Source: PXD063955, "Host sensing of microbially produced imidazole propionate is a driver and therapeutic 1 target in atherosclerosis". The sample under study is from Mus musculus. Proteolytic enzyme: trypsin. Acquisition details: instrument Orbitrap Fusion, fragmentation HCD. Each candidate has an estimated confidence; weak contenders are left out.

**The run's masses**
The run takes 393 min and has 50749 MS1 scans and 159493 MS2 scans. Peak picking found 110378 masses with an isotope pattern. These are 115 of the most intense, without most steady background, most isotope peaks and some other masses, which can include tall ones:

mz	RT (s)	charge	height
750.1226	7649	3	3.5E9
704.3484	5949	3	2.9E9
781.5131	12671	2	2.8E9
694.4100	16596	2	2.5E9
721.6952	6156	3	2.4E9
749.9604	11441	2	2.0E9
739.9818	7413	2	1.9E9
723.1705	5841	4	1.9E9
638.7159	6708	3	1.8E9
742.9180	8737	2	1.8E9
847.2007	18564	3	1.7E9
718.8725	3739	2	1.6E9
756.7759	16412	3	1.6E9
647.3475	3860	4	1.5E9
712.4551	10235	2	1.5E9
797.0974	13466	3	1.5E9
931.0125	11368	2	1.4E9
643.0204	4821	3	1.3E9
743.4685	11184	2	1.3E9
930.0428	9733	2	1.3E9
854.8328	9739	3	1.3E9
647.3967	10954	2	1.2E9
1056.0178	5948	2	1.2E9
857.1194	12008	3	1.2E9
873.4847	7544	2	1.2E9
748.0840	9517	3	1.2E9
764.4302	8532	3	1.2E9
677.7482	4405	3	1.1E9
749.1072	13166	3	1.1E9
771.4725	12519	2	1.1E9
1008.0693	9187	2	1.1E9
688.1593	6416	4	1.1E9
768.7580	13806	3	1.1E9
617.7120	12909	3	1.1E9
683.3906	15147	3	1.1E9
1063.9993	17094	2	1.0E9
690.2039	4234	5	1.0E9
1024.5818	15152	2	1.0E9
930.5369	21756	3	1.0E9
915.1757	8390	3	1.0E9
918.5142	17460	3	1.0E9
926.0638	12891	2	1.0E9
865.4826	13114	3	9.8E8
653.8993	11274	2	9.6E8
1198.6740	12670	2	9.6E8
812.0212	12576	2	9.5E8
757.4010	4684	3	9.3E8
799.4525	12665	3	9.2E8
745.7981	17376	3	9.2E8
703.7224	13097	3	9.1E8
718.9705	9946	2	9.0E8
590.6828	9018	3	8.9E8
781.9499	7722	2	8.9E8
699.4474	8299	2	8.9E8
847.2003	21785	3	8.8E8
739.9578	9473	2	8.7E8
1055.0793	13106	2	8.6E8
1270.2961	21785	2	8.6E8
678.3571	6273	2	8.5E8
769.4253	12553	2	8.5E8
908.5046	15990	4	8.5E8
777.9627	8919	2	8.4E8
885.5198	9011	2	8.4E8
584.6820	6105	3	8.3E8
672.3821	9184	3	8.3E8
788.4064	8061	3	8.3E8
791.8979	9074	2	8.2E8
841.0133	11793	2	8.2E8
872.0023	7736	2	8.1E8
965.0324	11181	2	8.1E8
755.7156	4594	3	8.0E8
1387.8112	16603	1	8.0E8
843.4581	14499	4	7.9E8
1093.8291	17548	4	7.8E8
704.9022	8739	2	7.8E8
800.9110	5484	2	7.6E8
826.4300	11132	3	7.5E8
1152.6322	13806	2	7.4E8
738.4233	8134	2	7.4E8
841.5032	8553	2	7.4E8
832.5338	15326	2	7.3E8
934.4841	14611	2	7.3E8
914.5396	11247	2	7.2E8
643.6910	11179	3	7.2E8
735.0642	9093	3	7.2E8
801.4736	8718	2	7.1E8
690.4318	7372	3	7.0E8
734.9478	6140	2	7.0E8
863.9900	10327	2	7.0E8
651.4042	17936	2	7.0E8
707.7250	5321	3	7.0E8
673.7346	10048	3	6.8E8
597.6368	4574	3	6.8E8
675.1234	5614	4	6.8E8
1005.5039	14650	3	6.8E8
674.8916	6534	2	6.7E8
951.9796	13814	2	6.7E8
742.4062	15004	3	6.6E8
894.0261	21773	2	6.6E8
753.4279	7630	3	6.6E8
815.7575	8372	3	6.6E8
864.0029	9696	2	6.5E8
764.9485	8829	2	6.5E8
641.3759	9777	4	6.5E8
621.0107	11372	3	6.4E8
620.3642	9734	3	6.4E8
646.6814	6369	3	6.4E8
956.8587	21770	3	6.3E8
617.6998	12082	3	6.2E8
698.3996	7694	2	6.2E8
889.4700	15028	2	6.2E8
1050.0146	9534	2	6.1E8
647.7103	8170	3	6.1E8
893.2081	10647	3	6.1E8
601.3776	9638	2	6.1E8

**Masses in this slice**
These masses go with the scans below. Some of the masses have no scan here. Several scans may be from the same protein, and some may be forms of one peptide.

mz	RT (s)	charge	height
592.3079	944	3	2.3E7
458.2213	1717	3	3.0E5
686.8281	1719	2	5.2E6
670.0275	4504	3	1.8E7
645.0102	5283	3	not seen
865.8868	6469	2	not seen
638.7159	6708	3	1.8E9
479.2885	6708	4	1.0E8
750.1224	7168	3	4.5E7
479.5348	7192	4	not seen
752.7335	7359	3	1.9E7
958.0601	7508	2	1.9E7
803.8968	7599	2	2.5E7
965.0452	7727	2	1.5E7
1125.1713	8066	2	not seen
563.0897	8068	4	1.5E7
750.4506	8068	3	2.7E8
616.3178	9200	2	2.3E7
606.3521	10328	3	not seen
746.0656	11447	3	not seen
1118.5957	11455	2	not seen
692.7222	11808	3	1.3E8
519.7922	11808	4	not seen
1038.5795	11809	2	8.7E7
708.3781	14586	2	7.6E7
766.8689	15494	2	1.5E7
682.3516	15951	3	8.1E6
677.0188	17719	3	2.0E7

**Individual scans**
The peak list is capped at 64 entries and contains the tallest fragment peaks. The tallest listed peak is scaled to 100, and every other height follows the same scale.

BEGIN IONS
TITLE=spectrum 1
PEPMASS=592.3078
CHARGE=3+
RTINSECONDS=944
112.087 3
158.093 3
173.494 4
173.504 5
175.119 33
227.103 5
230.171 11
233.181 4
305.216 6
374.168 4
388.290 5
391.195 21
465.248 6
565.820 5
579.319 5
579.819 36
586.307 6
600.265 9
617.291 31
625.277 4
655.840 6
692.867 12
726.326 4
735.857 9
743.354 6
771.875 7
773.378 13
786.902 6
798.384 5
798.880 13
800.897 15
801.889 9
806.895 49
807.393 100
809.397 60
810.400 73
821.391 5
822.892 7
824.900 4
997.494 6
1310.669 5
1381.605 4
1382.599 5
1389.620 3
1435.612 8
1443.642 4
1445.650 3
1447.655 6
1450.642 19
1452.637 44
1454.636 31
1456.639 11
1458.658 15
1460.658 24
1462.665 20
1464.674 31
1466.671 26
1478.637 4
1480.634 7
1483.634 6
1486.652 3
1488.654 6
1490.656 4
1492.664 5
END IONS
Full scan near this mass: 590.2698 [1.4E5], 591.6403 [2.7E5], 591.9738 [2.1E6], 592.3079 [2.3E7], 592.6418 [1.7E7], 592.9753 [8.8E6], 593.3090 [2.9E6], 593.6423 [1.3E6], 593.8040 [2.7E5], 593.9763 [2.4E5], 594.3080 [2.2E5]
Fragment matches:
ion	m/z
imm(R-NH3)	112.087
y1-NH3	158.093
y1	175.119
tag ion	305.216
y3-NH3	374.168
y3	391.195
b1	465.248
b4^2	579.819
precursor-H2O^3	586.307
y5-NH3	600.265
y5	617.291
b2	625.277
y8^2	655.840
b6^2	692.867
b3	726.326
b8^2	800.897
y8	1310.669
Putative peptide: [+304.2071]-C[+57.0215]C[+57.0215]TK[+304.2071]PESER (99%)

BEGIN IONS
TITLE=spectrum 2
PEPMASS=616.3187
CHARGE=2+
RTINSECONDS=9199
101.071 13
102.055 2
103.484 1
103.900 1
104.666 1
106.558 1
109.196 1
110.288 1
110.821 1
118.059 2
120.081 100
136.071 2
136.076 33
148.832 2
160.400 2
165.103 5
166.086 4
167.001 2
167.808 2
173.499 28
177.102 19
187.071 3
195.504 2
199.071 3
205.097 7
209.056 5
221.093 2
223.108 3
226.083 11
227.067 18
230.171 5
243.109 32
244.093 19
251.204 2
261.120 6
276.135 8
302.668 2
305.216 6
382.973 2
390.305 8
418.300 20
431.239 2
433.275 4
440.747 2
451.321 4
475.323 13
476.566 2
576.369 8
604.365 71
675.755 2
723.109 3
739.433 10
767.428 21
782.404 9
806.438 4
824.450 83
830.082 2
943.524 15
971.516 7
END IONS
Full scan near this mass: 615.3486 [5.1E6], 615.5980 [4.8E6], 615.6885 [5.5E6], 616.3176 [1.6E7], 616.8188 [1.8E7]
Fragment matches:
ion	m/z
imm(Q)	101.071
imm(E)	102.055
imm(F)	120.081
imm(Y)	136.076
internal-GF-CO	177.102
internal-GE	187.071
internal-GF	205.097
internal-YG	221.093
y2-H2O	243.109
y2-NH3	244.093
y2	261.120
internal-FQ	276.135
tag ion	305.216
a1	390.305
b1	418.300
b2	475.323
a3	576.369
b3	604.365
a4	739.433
b4	767.428
b5-H2O	806.438
b5	824.450
a6	943.524
b6	971.516
Putative peptide: [+304.2071]-LGEYGFQN (98%)

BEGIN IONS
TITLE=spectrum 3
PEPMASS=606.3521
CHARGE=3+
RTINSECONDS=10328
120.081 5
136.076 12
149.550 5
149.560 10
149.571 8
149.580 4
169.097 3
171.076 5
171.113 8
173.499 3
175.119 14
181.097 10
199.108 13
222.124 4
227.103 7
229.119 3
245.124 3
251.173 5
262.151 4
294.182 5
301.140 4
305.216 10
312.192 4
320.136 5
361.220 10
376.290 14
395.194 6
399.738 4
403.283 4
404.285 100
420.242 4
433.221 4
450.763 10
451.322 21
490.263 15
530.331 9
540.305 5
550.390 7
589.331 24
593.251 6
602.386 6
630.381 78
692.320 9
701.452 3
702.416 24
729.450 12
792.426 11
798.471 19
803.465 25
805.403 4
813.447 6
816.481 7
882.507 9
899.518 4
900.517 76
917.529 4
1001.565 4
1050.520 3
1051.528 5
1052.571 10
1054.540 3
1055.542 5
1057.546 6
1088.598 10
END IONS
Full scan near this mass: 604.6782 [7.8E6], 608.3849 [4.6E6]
Fragment matches:
ion	m/z
internal-TP-CO	171.113
y1	175.119
internal-TP-H2O	181.097
internal-TP	199.108
internal-PQ[+0.9840]	227.103
internal-Q[+0.9840]V	229.119
y2-NH3	245.124
y2	262.151
internal-PTL-H2O	294.182
tag ion	305.216
internal-PTL	312.192
y3	361.220
a1	376.290
b1	404.285
y8^2	450.763
y4	490.263
internal-PTLVE	540.305
y5	589.331
a3	602.386
b3	630.381
a4	701.452
y6	702.416
b4	729.450
b5-H2O	798.471
y7	803.465
b5	816.481
y8-H2O	882.507
b6-H2O	899.518
y8	900.517
b6	917.529
y9	1001.565
y10	1088.598
Putative peptide: [+304.2071]-VPQ[+0.9840]VSTPTLVEVSR (99%)

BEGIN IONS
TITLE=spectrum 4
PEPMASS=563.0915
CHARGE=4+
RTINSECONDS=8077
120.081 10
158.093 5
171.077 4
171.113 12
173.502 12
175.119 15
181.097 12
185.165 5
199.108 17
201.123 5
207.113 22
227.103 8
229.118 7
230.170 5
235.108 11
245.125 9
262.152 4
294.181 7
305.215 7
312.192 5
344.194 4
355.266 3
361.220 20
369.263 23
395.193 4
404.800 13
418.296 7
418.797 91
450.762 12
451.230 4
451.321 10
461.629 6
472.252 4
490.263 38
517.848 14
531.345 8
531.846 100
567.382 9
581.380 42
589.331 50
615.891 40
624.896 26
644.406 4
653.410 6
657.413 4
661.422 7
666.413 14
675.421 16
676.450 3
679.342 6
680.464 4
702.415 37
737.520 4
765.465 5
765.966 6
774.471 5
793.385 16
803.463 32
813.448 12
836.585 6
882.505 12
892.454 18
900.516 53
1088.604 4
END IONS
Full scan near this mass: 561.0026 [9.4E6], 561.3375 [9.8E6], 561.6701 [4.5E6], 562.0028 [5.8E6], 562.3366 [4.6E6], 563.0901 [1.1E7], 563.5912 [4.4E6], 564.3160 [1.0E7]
Against scan 3, the neutral mass is about 432.30 Da heavier. The peaks in common include scan 3's y3, y4, y5, y6, y7, y8, y8^2 and y10. Shifted by that mass: that scan's b1 to 836.585 (b2 here).
Fragment matches:
ion	m/z
y1-NH3	158.093
internal-TP-CO	171.113
y1	175.119
internal-TP-H2O	181.097
internal-TP	199.108
internal-Q[+0.9840]V-CO	201.123
internal-PQ[+0.9840]	227.103
internal-Q[+0.9840]V	229.118
y2-NH3	245.125
y2	262.152
internal-PTL-H2O	294.181
tag ion	305.215
internal-PTL	312.192
y3-NH3	344.194
y3	361.220
b1^2	369.263
b2^2	418.797
y8^2	450.762
y4-H2O	472.252
y4	490.263
b4^2	531.846
b5^2	581.380
y5	589.331
b6-H2O^2	615.891
b6^2	624.896
b7-H2O^2	666.413
b7^2	675.421
y6	702.415
b1	737.520
b9-H2O^2	765.465
b9-H2O^2 13C	765.966
b9^2	774.471
y7	803.463
b2	836.585
y8-H2O	882.505
y8	900.516
y10	1088.604
Putative peptide: [+304.2071]-K[+304.2071]VPQ[+0.9840]VSTPTLVEVSR (95%)

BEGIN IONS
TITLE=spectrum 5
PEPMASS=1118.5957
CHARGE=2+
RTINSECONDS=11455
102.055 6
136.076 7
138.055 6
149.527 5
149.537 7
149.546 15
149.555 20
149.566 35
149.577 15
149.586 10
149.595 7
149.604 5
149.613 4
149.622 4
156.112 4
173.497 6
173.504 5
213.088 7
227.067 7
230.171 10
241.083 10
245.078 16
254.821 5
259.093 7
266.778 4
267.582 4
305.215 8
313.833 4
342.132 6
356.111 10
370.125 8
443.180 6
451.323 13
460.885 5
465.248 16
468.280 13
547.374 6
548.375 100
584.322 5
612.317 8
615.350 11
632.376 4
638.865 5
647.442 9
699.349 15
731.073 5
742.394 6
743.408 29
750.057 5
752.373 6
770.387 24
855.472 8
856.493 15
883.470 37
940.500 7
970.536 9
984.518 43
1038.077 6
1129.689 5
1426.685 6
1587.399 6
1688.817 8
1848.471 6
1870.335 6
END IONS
Fragment matches:
ion	m/z
imm(E)	102.055
imm(Y)	136.076
internal-PD	213.088
internal-DE-H2O	227.067
internal-DE	245.078
tag ion	305.215
internal-PDE	342.132
internal-TPDE	443.180
y1	451.323
b1	465.248
y2	548.375
a2	584.322
b2	612.317
y3	647.442
b3	699.349
a4	742.394
b4-H2O	752.373
b4	770.387
a5	855.472
b5	883.470
b6	984.518
b10	1426.685
b12	1688.817
Putative peptide: [+304.2071]-C[+57.0215]FSALTPDETYVPK[+304.2071] (99%)

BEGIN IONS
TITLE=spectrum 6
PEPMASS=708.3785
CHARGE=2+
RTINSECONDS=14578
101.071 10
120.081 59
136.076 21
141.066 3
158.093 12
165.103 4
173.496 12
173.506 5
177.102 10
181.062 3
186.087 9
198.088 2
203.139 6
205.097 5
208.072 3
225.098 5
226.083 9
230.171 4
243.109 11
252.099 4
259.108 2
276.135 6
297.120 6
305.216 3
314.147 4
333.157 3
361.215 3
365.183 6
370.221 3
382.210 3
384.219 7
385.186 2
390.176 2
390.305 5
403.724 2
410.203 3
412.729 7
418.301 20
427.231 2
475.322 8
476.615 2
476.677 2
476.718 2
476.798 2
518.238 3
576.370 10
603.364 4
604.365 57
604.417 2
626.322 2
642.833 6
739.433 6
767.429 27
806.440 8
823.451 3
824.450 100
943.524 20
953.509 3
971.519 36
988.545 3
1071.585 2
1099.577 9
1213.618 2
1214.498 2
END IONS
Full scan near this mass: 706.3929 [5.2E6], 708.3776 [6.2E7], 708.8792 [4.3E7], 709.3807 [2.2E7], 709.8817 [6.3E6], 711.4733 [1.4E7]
Against scan 2, the neutral mass is about 184.12 Da heavier. Shared peaks include that scan's b1, b2, b3, b4, b5 and b6.
Fragment matches:
ion	m/z
imm(Q)	101.071
imm(F)	120.081
imm(Y)	136.076
internal-NA-CO	158.093
internal-GF-CO	177.102
internal-NA	186.087
y2	203.139
internal-GF	205.097
internal-QN	243.109
internal-FQ	276.135
tag ion	305.216
internal-QNA	314.147
internal-GFQ	333.157
internal-FQN	390.176
a1	390.305
b1	418.301
y4-H2O	427.231
b2	475.322
a3	576.370
b3	604.365
a4	739.433
b4	767.429
b5-H2O	806.440
b5	824.450
a6	943.524
b6-H2O	953.509
b6	971.519
a7	1071.585
b7	1099.577
b8	1213.618
Putative peptide: [+304.2071]-LGEYGFQNAL (65%); alternatively [+304.2071]-LGEYGFQNAI (35%)

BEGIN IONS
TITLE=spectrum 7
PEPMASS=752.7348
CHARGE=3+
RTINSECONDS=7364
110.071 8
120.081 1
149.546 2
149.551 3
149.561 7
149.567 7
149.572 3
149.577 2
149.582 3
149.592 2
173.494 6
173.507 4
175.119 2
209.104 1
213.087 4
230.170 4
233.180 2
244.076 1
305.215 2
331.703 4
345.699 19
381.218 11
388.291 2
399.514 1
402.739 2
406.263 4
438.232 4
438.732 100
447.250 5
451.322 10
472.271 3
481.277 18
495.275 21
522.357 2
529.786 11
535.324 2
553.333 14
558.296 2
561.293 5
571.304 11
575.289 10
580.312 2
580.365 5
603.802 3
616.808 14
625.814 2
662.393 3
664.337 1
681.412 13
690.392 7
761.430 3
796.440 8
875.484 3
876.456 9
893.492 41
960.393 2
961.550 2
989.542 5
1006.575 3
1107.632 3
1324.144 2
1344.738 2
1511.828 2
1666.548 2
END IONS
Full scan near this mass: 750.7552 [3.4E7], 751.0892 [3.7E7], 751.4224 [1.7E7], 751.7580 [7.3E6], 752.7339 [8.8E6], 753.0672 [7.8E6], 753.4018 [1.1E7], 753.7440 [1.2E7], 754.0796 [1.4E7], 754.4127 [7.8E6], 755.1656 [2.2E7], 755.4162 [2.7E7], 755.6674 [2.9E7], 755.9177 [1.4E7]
Fragment matches:
ion	m/z
imm(H)	110.071
imm(F)	120.081
internal-HA	209.104
internal-PD	213.087
tag ion	305.215
b3^2	345.699
b4^2	381.218
b1	406.263
b5^2	438.732
y5^2	447.250
y1	451.322
b6^2	495.275
b2-H2O	535.324
b2	553.333
b7^2	575.289
y2	580.365
b8-H2O^2	616.808
b8^2	625.814
a3	662.393
y3	681.412
b3	690.392
b4	761.430
y4	796.440
y5-H2O	875.484
b5	876.456
y5	893.492
a6	961.550
b6	989.542
y6	1006.575
y7	1107.632
Putative peptide: [+304.2071]-TFHADIC[+57.0215]TLPDTEK[+304.2071] (99%)

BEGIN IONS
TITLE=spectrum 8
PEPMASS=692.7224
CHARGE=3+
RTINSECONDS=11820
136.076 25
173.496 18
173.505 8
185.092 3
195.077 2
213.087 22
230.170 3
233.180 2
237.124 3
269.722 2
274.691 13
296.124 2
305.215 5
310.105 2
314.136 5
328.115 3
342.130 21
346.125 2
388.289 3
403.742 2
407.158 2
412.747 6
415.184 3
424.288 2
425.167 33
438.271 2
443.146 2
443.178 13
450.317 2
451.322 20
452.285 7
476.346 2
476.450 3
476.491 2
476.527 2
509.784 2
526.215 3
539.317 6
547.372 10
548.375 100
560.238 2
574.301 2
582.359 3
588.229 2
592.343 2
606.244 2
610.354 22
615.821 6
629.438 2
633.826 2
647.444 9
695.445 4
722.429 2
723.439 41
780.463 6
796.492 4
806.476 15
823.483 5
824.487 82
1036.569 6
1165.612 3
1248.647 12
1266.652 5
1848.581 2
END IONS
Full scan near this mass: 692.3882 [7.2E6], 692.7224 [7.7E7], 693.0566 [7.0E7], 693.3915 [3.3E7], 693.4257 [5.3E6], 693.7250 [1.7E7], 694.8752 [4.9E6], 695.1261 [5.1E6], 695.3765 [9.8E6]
Compared with scan 5, the neutral mass is about 160.03 Da lighter. Shared peaks include scan 5's y1, y2 and y3. Moved by the same mass: that scan's b2 to 452.285 (b1 here), b3 to 539.317 (b2 here), b4 to 610.354 (b3 here), b5 to 723.439 (b4 here), b6 to 824.487 (b5 here).
Fragment matches:
ion	m/z
imm(Y)	136.076
internal-PD-CO	185.092
internal-PD	213.087
y2^2	274.691
internal-TPD-H2O	296.124
tag ion	305.215
internal-TPD	314.136
internal-DET-H2O	328.115
internal-PDE	342.130
internal-DET	346.125
a1	424.288
internal-TPDE	443.178
y1	451.322
b1	452.285
b2	539.317
y2	548.375
a3	582.359
b3-H2O	592.343
internal-PDETY	606.244
b3	610.354
y3	647.444
a4	695.445
b4	723.439
a5	796.492
b5-H2O	806.476
b5	824.487
b7	1036.569
b8	1165.612
b9-H2O	1248.647
b9	1266.652
Putative peptide: [+304.2071]-FSALTPDETYVPK[+304.2071] (99%)

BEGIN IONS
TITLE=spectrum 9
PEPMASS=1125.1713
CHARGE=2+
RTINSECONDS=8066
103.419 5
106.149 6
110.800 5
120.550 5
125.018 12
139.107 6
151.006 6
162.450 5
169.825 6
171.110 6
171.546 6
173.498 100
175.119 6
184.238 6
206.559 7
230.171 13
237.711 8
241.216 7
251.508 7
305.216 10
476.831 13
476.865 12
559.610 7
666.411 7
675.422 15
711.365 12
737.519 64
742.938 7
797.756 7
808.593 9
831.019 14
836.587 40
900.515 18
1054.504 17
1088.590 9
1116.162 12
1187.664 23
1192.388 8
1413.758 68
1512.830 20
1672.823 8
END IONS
Same neutral mass as scan 4, at another charge and at about the same time. Shared peaks include that scan's b1, b2, b7^2, y1, y8 and y10.
Fragment matches:
ion	m/z
y1	175.119
tag ion	305.216
b7-H2O^2	666.411
b7^2	675.422
b1	737.519
a2	808.593
b10^2	831.019
b2	836.587
y8	900.515
y10	1088.590
precursor-H2O^2	1116.162
y11	1187.664
y13	1413.758
y14	1512.830
Putative peptide: [+304.2071]-K[+304.2071]VPQ[+0.9840]VSTPTLVEVSR (98%)

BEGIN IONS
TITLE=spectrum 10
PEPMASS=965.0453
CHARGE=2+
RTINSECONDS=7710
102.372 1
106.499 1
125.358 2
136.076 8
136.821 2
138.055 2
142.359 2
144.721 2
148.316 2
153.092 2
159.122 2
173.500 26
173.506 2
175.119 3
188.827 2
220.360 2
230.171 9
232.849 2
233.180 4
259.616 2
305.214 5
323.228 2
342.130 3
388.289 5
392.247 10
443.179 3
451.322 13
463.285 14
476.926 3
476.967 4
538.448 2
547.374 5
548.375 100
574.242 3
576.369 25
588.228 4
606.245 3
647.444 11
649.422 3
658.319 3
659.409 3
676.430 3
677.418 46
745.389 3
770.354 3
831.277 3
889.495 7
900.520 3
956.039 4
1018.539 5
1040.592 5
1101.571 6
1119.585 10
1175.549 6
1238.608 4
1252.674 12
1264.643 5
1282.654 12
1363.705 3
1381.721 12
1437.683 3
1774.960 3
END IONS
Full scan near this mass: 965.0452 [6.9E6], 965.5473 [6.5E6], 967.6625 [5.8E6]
Compared with scan 8, this peptide measures about 147.07 Da lighter. Recurring here: scan 8's y1, y2 and y3. Shifted by that mass: that scan's b2 to 392.247 (b1 here), b3 to 463.285 (b2 here), b4 to 576.369 (b3 here), b5 to 677.418 (b4 here), b7 to 889.495 (b6 here).
Fragment matches:
ion	m/z
imm(Y)	136.076
tag ion	305.214
internal-PDE	342.130
b1	392.247
internal-TPDE	443.179
y1	451.322
b2	463.285
y2	548.375
b3	576.369
internal-PDETY	606.245
y3	647.444
a4	649.422
b4-H2O	659.409
b4	677.418
b6	889.495
precursor-H2O^2	956.039
b7	1018.539
y6	1040.592
b8-H2O	1101.571
b8	1119.585
y8	1252.674
b9-H2O	1264.643
b9	1282.654
b10-H2O	1363.705
b10	1381.721
Putative peptide: [+304.2071]-SALTPDETYVPK[+304.2071] (99%)

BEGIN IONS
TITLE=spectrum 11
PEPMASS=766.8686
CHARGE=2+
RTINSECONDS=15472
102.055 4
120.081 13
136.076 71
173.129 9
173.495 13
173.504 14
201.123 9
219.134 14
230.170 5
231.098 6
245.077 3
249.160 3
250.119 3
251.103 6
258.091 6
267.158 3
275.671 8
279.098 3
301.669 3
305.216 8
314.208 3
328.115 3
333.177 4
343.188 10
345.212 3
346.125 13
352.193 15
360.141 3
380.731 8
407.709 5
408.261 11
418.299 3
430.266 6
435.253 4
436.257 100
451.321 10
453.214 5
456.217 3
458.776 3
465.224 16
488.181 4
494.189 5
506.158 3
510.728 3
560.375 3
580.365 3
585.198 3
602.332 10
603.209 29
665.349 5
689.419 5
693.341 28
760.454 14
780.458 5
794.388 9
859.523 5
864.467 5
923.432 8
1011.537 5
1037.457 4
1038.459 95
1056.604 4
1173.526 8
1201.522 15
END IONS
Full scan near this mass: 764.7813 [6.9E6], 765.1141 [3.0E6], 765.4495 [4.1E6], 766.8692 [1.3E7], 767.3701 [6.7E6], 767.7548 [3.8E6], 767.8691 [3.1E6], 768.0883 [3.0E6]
Fragment matches:
ion	m/z
imm(E)	102.055
imm(Y)	136.076
y2-H2O	201.123
y2	219.134
internal-TE	231.098
internal-ED	245.077
internal-DY-CO	251.103
internal-PC[+57.0215]	258.091
internal-DY	279.098
tag ion	305.216
y3-H2O	314.208
internal-TED-H2O	328.115
internal-TED	346.125
a1	408.261
b1	436.257
internal-PC[+57.0215]TE	488.181
internal-C[+57.0215]TED	506.158
internal-PC[+57.0215]TED	603.209
a3	665.349
b3	693.341
b4	794.388
b5	923.432
b6	1038.459
a7	1173.526
b7	1201.522
Putative peptide: [+304.2071]-MPC[+57.0215]TEDYLSL (99%)

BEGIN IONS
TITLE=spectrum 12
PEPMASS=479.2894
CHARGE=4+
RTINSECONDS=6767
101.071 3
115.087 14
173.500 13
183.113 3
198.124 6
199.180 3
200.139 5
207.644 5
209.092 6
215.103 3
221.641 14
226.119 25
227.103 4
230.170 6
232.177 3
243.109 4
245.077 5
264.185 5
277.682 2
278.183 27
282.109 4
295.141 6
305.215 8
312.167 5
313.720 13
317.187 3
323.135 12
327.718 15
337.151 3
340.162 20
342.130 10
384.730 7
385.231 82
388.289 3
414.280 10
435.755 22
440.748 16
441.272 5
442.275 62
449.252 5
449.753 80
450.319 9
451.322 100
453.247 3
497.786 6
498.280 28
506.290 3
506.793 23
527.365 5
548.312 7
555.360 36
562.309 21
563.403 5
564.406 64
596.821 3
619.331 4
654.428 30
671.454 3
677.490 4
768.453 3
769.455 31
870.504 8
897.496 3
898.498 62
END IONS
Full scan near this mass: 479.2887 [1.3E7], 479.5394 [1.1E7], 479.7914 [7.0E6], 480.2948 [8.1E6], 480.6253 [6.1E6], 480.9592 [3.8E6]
Fragment matches:
ion	m/z
imm(Q)	101.071
internal-PQ-CO	198.124
internal-EP-H2O	209.092
internal-VD	215.103
b1^2	221.641
internal-PQ	226.119
internal-EP	227.103
internal-QN	243.109
internal-DE	245.077
b2^2	278.183
tag ion	305.215
b3^2	327.718
internal-PQN	340.162
internal-DEP	342.130
b4^2	385.231
a1	414.280
b5-H2O^2	440.748
b1	442.275
b5^2	449.753
y1	451.322
internal-PQNL	453.247
b6^2	498.280
a2	527.365
b2	555.360
b7^2	562.309
y2	564.406
b8^2	619.331
b3	654.428
y3	677.490
b4	769.455
a5	870.504
b5	898.498
Putative peptide: [+304.2071]-HLVDEPQNLIK[+304.2071] (99%)

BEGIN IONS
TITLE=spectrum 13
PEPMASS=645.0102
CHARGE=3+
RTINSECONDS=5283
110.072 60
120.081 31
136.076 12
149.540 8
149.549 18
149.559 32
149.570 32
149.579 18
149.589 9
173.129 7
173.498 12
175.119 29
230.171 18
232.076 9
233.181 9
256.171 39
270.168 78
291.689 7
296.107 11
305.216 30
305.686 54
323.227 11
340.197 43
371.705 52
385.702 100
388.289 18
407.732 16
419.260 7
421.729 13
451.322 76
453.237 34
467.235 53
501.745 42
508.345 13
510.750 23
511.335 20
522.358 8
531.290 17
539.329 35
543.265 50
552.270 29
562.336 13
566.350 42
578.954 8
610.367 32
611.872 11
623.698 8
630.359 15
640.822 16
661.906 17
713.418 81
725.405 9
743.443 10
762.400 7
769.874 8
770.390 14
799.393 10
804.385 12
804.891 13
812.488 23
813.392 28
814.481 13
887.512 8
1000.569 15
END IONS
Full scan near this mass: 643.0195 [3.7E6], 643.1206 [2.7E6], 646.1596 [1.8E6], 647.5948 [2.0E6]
Fragment matches:
ion	m/z
imm(H)	110.072
imm(F)	120.081
imm(Y)	136.076
internal-AC[+57.0215]	232.076
b2^2	270.168
tag ion	305.216
b3^2	305.686
b4^2	385.702
y1	451.322
b5^2	467.235
b6-H2O^2	501.745
b6^2	510.750
a2	511.335
b2	539.329
b7-H2O^2	552.270
y2	566.350
b3	610.367
y3	713.418
y4	812.488
y6	1000.569
Putative peptide: [+304.2071]-PHAC[+57.0215]YSTVFDK[+304.2071] (99%)

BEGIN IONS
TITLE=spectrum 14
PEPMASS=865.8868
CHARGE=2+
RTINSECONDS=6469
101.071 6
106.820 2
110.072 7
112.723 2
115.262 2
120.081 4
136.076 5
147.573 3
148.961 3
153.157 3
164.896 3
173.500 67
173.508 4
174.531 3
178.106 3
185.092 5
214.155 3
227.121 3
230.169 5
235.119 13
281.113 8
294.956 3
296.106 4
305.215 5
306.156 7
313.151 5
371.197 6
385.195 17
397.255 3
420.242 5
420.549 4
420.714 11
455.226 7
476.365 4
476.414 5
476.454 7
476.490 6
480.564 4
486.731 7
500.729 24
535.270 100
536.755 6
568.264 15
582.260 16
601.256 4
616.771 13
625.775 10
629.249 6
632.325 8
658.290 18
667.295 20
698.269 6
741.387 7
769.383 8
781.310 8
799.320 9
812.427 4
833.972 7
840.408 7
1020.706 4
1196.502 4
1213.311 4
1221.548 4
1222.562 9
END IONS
Fragment matches:
ion	m/z
imm(H)	110.072
imm(F)	120.081
imm(Y)	136.076
internal-PH	235.119
y2	281.113
tag ion	305.215
internal-PHA	306.156
b1	420.242
b6^2	500.729
b2	535.270
y5	568.264
b7^2	582.260
b8-H2O^2	616.771
b8^2	625.775
internal-PHAC[+57.0215]Y	629.249
b3	632.325
b9-H2O^2	667.295
a4	741.387
b4	769.383
a5	812.427
b5	840.408
y10	1196.502
Putative peptide: [+304.2071]-DDPHAC[+57.0215]YSTVFD (99%)

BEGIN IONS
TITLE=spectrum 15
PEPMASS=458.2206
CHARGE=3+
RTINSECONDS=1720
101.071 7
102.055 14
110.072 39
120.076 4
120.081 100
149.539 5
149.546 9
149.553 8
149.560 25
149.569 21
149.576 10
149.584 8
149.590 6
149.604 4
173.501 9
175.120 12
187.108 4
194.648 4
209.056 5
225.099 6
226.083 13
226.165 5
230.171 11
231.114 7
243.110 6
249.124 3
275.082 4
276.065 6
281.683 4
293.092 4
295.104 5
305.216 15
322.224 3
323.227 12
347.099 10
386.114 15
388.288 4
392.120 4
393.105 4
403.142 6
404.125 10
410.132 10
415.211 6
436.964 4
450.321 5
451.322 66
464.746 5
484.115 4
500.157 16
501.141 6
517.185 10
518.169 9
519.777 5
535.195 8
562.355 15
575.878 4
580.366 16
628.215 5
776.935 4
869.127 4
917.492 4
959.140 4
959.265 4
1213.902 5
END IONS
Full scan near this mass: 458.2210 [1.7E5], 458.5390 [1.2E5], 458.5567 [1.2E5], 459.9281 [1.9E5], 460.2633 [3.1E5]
Fragment matches:
ion	m/z
a1	101.071
imm(E)	102.055
imm(F)	120.081
b2-H2O	225.099
b2-NH3	226.083
y1^2	226.165
b2	243.110
internal-NC[+57.0215]	275.082
internal-C[+57.0215]D	276.065
y2-H2O^2	281.683
tag ion	305.216
b3-NH3	386.114
b3	403.142
internal-C[+57.0215]DQ	404.125
y1	451.322
b4-H2O	500.157
b4-NH3	501.141
b4	518.169
y2-H2O	562.355
y2	580.366
b5-H2O	628.215
Putative peptide: QNC[+57.0215]DQFEK[+304.2071] (99%)

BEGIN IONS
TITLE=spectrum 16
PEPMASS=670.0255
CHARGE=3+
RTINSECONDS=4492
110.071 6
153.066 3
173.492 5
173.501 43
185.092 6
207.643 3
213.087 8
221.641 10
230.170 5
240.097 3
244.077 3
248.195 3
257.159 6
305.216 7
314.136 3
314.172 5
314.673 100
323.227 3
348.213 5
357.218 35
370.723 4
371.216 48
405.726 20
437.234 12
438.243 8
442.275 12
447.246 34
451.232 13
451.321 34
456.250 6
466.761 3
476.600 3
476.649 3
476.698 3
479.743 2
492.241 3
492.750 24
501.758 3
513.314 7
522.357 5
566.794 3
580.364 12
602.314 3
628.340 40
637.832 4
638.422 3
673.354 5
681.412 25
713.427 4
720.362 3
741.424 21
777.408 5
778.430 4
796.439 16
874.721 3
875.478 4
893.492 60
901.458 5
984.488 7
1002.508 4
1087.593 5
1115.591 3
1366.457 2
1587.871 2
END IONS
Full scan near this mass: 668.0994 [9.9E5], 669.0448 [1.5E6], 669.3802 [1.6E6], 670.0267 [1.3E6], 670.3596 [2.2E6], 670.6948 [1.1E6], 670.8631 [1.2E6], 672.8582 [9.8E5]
Compared with scan 7, the neutral mass is about 248.13 Da lighter. Shared peaks include that scan's y1, y2, y3, y4, y5 and y5^2. Moved by the same mass, divided by the ion's charge: scan 7's b3 to 442.275 (b1 here), b3^2 to 221.641 (b1^2 here), b4 to 513.314 (b2 here), b4^2 to 257.159 (b2^2 here), b5 to 628.340 (b3 here).
Fragment matches:
ion	m/z
imm(H)	110.071
internal-PD-CO	185.092
internal-PD	213.087
b1^2	221.641
b2^2	257.159
tag ion	305.216
internal-PDT	314.136
b3^2	314.673
b4^2	371.216
y5-H2O^2	438.243
b1	442.275
y5^2	447.246
b5^2	451.232
y1	451.321
b6-H2O^2	492.750
b6^2	501.758
b2	513.314
y2	580.364
b3	628.340
y3	681.412
a4	713.427
b4	741.424
y4-H2O	778.430
y4	796.439
y5-H2O	875.478
y5	893.492
b5	901.458
b6-H2O	984.488
b6	1002.508
a7	1087.593
b7	1115.591
Putative peptide: [+304.2071]-HADIC[+57.0215]TLPDTEK[+304.2071] (99%)

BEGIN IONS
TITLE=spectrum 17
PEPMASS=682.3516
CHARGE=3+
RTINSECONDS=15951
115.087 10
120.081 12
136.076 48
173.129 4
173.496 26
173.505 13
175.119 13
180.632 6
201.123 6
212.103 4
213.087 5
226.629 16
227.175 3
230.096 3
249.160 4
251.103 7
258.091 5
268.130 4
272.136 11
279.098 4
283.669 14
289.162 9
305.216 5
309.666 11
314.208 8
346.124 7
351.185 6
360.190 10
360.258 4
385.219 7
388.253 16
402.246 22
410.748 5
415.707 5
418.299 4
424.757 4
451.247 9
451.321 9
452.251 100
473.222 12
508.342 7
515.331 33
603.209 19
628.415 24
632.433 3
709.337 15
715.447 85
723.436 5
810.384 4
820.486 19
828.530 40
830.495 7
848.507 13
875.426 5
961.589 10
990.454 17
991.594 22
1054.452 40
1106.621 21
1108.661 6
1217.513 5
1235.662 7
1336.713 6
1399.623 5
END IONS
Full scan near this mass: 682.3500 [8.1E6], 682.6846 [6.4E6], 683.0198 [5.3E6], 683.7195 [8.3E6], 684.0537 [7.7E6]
Fragment matches:
ion	m/z
imm(Y)	136.076
internal-LS-CO	173.129
y1	175.119
internal-LS	201.123
internal-LI	227.175
internal-PC[+57.0215]-CO	230.096
internal-DY-CO	251.103
internal-PC[+57.0215]	258.091
y2-NH3	272.136
internal-DY	279.098
y2	289.162
tag ion	305.216
internal-LSL	314.208
internal-TED	346.124
y3-NH3	385.219
y3	402.246
b1	452.251
y4	515.331
internal-PC[+57.0215]TED	603.209
y5	628.415
b3	709.337
y6	715.447
b4	810.384
y7	828.530
b5-CH4SO	875.426
b6-CH4SO	990.454
y8	991.594
b6	1054.452
y9	1106.621
b7	1217.513
y10	1235.662
y11	1336.713
b9-H2O	1399.623
Putative peptide: [+304.2071]-M[+15.9949]PC[+57.0215]TEDYLSLILNR (99%)

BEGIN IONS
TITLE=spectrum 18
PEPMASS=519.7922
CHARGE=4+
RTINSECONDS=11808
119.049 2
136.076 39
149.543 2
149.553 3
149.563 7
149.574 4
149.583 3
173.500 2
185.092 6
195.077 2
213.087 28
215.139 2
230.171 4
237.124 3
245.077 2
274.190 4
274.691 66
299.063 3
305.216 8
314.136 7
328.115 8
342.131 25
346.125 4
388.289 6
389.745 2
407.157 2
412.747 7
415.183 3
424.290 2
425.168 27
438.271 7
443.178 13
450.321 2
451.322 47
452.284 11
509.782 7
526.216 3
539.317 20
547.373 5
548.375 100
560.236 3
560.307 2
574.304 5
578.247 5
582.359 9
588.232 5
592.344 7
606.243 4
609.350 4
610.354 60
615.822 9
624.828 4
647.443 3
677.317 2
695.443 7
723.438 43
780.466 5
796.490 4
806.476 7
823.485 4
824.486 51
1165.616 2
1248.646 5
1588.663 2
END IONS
The same neutral mass as scan 8, in a different charge state and at about the same time. Shared peaks include scan 8's b3, b4, b5, b8, y1, y2, y2^2 and y3.
Fragment matches:
ion	m/z
imm(Y)	136.076
internal-PD-CO	185.092
internal-PD	213.087
internal-LT	215.139
internal-DE	245.077
y2^2	274.691
tag ion	305.216
internal-TPD	314.136
internal-DET-H2O	328.115
internal-PDE	342.131
internal-DET	346.125
a1	424.290
internal-TPDE	443.178
y1	451.322
b1	452.284
b2	539.317
y2	548.375
a3	582.359
b3-H2O	592.344
internal-PDETY	606.243
b3	610.354
y3	647.443
a4	695.443
b4	723.438
a5	796.490
b5-H2O	806.476
b5	824.486
b8	1165.616
b9-H2O	1248.646
Putative peptide: [+304.2071]-FSALTPDETYVPK[+304.2071] (99%)

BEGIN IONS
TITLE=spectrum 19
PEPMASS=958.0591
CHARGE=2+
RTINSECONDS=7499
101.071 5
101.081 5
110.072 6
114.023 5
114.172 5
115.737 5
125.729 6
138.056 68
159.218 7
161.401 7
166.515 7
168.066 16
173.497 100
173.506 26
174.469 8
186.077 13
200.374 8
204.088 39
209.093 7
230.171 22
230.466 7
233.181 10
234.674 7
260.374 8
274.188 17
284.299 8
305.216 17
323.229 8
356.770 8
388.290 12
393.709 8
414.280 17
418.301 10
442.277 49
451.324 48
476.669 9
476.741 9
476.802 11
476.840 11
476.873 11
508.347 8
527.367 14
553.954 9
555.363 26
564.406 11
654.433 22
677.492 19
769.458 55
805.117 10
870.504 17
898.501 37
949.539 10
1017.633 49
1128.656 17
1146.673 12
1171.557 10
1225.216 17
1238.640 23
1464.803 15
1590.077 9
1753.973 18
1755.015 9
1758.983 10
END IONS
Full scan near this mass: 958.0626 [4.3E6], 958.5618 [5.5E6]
Relative to scan 12, the neutral mass is about 0.98 Da heavier. Recurring here: that scan's b1, b2, b3, b4, b5, y1, y2 and y3.
Fragment matches:
ion	m/z
imm(Q)	101.071
imm(H)	110.072
tag ion	305.216
a1	414.280
b1	442.277
y1	451.324
a2	527.367
b2	555.363
y2	564.406
b3	654.433
y3	677.492
b4	769.458
a5	870.504
b5	898.501
y6	1017.633
y7-H2O	1128.656
y7	1146.673
b8	1238.640
b10	1464.803
Putative peptide: [+304.2071]-HLVDEPQN[+0.9840]LIK[+304.2071] (70%); alternatively [+304.2071]-HLVDEPQ[+0.9840]NLIK[+304.2071] (25%)

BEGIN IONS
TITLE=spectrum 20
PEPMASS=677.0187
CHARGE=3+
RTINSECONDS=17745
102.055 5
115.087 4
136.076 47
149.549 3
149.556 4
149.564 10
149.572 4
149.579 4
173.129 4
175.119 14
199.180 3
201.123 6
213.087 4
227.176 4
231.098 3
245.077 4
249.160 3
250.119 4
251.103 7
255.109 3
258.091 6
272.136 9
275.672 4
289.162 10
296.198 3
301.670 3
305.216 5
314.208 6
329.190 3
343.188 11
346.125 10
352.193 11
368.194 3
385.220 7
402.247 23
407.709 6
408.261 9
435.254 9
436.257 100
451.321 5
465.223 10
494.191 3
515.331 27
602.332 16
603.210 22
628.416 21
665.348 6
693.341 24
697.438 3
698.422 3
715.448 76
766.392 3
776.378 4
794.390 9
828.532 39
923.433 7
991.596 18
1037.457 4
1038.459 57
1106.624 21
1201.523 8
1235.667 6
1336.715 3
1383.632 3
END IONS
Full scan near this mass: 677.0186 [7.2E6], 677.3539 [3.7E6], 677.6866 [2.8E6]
Compared with scan 17, the neutral mass is about 16.00 Da lighter. The peaks in common include that scan's y4, y5, y6, y7, y8, y9, y10 and y11. Shifted by that mass: that scan's b1 to 436.257, b3 to 693.341, b4 to 794.390, b6 to 1038.459, b7 to 1201.523.
Fragment matches:
ion	m/z
imm(E)	102.055
imm(Y)	136.076
internal-LS-CO	173.129
y1	175.119
internal-LI-CO	199.180
internal-LS	201.123
internal-TE-H2O	213.087
internal-LI	227.176
internal-TE	231.098
internal-ED	245.077
internal-PC[+57.0215]	258.091
y2-NH3	272.136
y2	289.162
internal-LSL-H2O	296.198
tag ion	305.216
internal-LSL	314.208
internal-TED	346.125
y3-NH3	385.220
y3	402.247
a1	408.261
b1	436.257
y4	515.331
internal-PC[+57.0215]TED	603.210
y5	628.416
a3	665.348
b3	693.341
y6-H2O	697.438
y6-NH3	698.422
y6	715.448
a4	766.392
b4-H2O	776.378
b4	794.390
y7	828.532
b5	923.433
y8	991.596
b6	1038.459
y9	1106.624
b7	1201.523
y10	1235.667
y11	1336.715
b9-H2O	1383.632
Putative peptide: [+304.2071]-MPC[+57.0215]TEDYLSLILNR (99%)

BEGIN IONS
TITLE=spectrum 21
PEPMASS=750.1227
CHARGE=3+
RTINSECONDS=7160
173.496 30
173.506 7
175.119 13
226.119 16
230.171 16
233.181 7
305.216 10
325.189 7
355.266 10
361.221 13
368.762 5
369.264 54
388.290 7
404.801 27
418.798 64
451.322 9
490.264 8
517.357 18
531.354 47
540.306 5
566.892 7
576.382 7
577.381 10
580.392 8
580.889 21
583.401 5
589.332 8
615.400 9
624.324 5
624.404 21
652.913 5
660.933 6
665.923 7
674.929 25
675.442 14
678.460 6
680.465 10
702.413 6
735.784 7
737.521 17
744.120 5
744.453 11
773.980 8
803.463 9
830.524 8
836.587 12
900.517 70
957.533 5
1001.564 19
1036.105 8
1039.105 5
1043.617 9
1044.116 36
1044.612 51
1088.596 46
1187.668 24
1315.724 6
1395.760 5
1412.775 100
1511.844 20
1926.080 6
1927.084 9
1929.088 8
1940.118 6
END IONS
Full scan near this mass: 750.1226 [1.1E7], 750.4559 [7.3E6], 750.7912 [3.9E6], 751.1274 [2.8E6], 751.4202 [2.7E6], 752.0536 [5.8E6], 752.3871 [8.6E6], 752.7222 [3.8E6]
Against scan 9, the neutral mass is about 0.98 Da lighter. Shared peaks include that scan's b1, b2, y1, y8, y10 and y11. Shifted by that mass, divided by the ion's charge: that scan's b7^2 to 674.929, b10^2 to 830.524, y13 to 1412.775, y14 to 1511.844.
Fragment matches:
ion	m/z
y1	175.119
internal-PQ	226.119
tag ion	305.216
internal-VPQ	325.189
y3	361.221
b1^2	369.264
b2^2	418.798
y4	490.264
b4^2	531.354
internal-PTLVE	540.306
b5^2	580.889
y5	589.332
b6-H2O^2	615.400
b6^2	624.404
b7-H2O^2	665.923
b7^2	674.929
y6	702.413
b1	737.521
precursor-H2O^3	744.120
precursor-NH3^3	744.453
b9^2	773.980
y7	803.463
b10^2	830.524
b2	836.587
y8	900.517
y9	1001.564
y10	1088.596
y11	1187.668
y12	1315.724
y13-NH3	1395.760
y13	1412.775
y14	1511.844
Putative peptide: [+304.2071]-K[+304.2071]VPQVSTPTLVEVSR (99%)

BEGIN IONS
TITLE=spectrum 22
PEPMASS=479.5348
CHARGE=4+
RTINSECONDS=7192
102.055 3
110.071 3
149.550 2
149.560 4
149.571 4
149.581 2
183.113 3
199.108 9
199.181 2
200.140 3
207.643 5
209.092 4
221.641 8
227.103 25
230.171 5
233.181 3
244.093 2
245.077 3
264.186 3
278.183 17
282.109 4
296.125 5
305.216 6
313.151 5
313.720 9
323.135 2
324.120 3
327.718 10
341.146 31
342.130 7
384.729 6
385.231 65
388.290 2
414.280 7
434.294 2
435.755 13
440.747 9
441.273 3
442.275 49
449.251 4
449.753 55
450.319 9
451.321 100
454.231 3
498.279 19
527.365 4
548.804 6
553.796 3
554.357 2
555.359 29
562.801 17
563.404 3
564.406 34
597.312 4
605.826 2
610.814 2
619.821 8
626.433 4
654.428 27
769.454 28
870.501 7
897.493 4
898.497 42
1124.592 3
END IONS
Against scan 12, the neutral mass is about 0.98 Da heavier. Shared peaks include scan 12's b3^2, b4, b4^2, b5, b5^2, b6^2, y1 and y2. Moved by the same mass, divided by the ion's charge: scan 12's b7^2 to 562.801, b8^2 to 619.821.
Fragment matches:
ion	m/z
imm(E)	102.055
imm(H)	110.071
internal-EP-CO	199.108
internal-EP-H2O	209.092
b1^2	221.641
internal-EP	227.103
internal-Q[+0.9840]N	244.093
internal-DE	245.077
b2^2	278.183
tag ion	305.216
internal-DEP-H2O	324.120
b3^2	327.718
internal-PQ[+0.9840]N	341.146
internal-DEP	342.130
b4^2	385.231
a1	414.280
y1-NH3	434.294
b5-H2O^2	440.747
b1	442.275
b5^2	449.753
y1	451.321
internal-PQ[+0.9840]NL	454.231
b6^2	498.279
a2	527.365
b7-H2O^2	553.796
b2	555.359
b7^2	562.801
y2	564.406
b8-H2O^2	610.814
b8^2	619.821
a3	626.433
b3	654.428
b4	769.454
a5	870.501
b5	898.497
b7	1124.592
Putative peptide: [+304.2071]-HLVDEPQ[+0.9840]NLIK[+304.2071] (95%)

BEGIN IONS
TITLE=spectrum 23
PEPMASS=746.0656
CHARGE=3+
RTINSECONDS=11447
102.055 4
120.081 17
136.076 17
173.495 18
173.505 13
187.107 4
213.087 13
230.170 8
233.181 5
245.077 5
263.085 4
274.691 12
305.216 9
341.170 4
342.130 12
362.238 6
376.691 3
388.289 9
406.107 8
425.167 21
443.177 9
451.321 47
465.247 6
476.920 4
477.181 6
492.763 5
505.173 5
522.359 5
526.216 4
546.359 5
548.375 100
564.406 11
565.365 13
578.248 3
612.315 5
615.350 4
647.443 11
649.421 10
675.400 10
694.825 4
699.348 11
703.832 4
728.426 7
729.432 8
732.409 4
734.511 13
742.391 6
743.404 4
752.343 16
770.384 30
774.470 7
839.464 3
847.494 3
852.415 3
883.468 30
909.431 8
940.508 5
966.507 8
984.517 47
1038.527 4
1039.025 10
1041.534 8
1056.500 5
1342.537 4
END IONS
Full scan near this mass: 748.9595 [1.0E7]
Same neutral mass as scan 5, in a different charge state and at about the same time. Shared peaks include scan 5's b2, b3, b4, b5, b6, y1, y2 and y3.
Fragment matches:
ion	m/z
imm(E)	102.055
imm(F)	120.081
imm(Y)	136.076
internal-PD	213.087
internal-DE	245.077
y2^2	274.691
tag ion	305.216
internal-PDE	342.130
internal-TPDE	443.177
y1	451.321
b1	465.247
y2	548.375
b2	612.315
y3	647.443
b3	699.348
a4	742.391
b4	770.384
b5	883.468
b6-H2O	966.507
b6	984.517
Putative peptide: [+304.2071]-C[+57.0215]FSALTPDETYVPK[+304.2071] (99%)

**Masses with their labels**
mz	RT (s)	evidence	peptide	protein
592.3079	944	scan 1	[+304.2071]-C[+57.0215]C[+57.0215]TK[+304.2071]PESER	ALB of Bos taurus, a contaminant
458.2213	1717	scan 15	QNC[+57.0215]DQFEK[+304.2071]	ALB of Bos taurus, a contaminant
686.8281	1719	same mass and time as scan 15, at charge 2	QNC[+57.0215]DQFEK[+304.2071]	ALB of Bos taurus, a contaminant
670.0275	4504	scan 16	[+304.2071]-HADIC[+57.0215]TLPDTEK[+304.2071]	ALB of Bos taurus, a contaminant
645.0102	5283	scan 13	[+304.2071]-PHAC[+57.0215]YSTVFDK[+304.2071]	ALB of Bos taurus, a contaminant
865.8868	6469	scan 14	[+304.2071]-DDPHAC[+57.0215]YSTVFD	ALB of Bos taurus, a contaminant
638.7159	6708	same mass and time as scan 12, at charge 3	[+304.2071]-HLVDEPQNLIK[+304.2071]	ALB of Bos taurus, a contaminant
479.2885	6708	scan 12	[+304.2071]-HLVDEPQNLIK[+304.2071]	ALB of Bos taurus, a contaminant
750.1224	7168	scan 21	[+304.2071]-K[+304.2071]VPQVSTPTLVEVSR	ALB of Bos taurus, a contaminant
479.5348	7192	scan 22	[+304.2071]-HLVDEPQ[+0.9840]NLIK[+304.2071]	ALB of Bos taurus, a contaminant
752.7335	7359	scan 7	[+304.2071]-TFHADIC[+57.0215]TLPDTEK[+304.2071]	ALB of Bos taurus, a contaminant
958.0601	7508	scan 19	[+304.2071]-HLVDEPQN[+0.9840]LIK[+304.2071] (site uncertain)	ALB of Bos taurus, a contaminant
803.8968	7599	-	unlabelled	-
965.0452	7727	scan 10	[+304.2071]-SALTPDETYVPK[+304.2071]	ALB of Bos taurus, a contaminant
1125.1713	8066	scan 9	[+304.2071]-K[+304.2071]VPQ[+0.9840]VSTPTLVEVSR	ALB of Bos taurus, a contaminant
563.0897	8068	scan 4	[+304.2071]-K[+304.2071]VPQ[+0.9840]VSTPTLVEVSR	ALB of Bos taurus, a contaminant
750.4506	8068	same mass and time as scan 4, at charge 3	[+304.2071]-K[+304.2071]VPQ[+0.9840]VSTPTLVEVSR	ALB of Bos taurus, a contaminant
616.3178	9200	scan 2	[+304.2071]-LGEYGFQN	ALB of Bos taurus, a contaminant
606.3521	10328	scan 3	[+304.2071]-VPQ[+0.9840]VSTPTLVEVSR	ALB of Bos taurus, a contaminant
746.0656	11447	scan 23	[+304.2071]-C[+57.0215]FSALTPDETYVPK[+304.2071]	ALB of Bos taurus, a contaminant
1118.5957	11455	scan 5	[+304.2071]-C[+57.0215]FSALTPDETYVPK[+304.2071]	ALB of Bos taurus, a contaminant
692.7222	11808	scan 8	[+304.2071]-FSALTPDETYVPK[+304.2071]	ALB of Bos taurus, a contaminant
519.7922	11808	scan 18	[+304.2071]-FSALTPDETYVPK[+304.2071]	ALB of Bos taurus, a contaminant
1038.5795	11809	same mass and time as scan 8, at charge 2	[+304.2071]-FSALTPDETYVPK[+304.2071]	ALB of Bos taurus, a contaminant
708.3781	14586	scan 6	[+304.2071]-LGEYGFQNAL (I or L uncertain)	ALB of Bos taurus, a contaminant
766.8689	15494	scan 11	[+304.2071]-MPC[+57.0215]TEDYLSL	ALB of Bos taurus, a contaminant
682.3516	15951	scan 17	[+304.2071]-M[+15.9949]PC[+57.0215]TEDYLSLILNR	ALB of Bos taurus, a contaminant
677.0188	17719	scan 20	[+304.2071]-MPC[+57.0215]TEDYLSLILNR	ALB of Bos taurus, a contaminant

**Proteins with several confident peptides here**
- Scans 1, 2, 3, 4, 5, 6, 7, 8, 9, 10, 11, 12, 13, 14, 15, 16, 17, 18, 19, 20, 21, 22 and 23: 16 peptides of Albumin (ALB, P02769, Bos taurus), a common contaminant. These scans cover residues 387-399, 402-430, 437-451, 460-482, 510-523 and 531-544 of its 607 residues.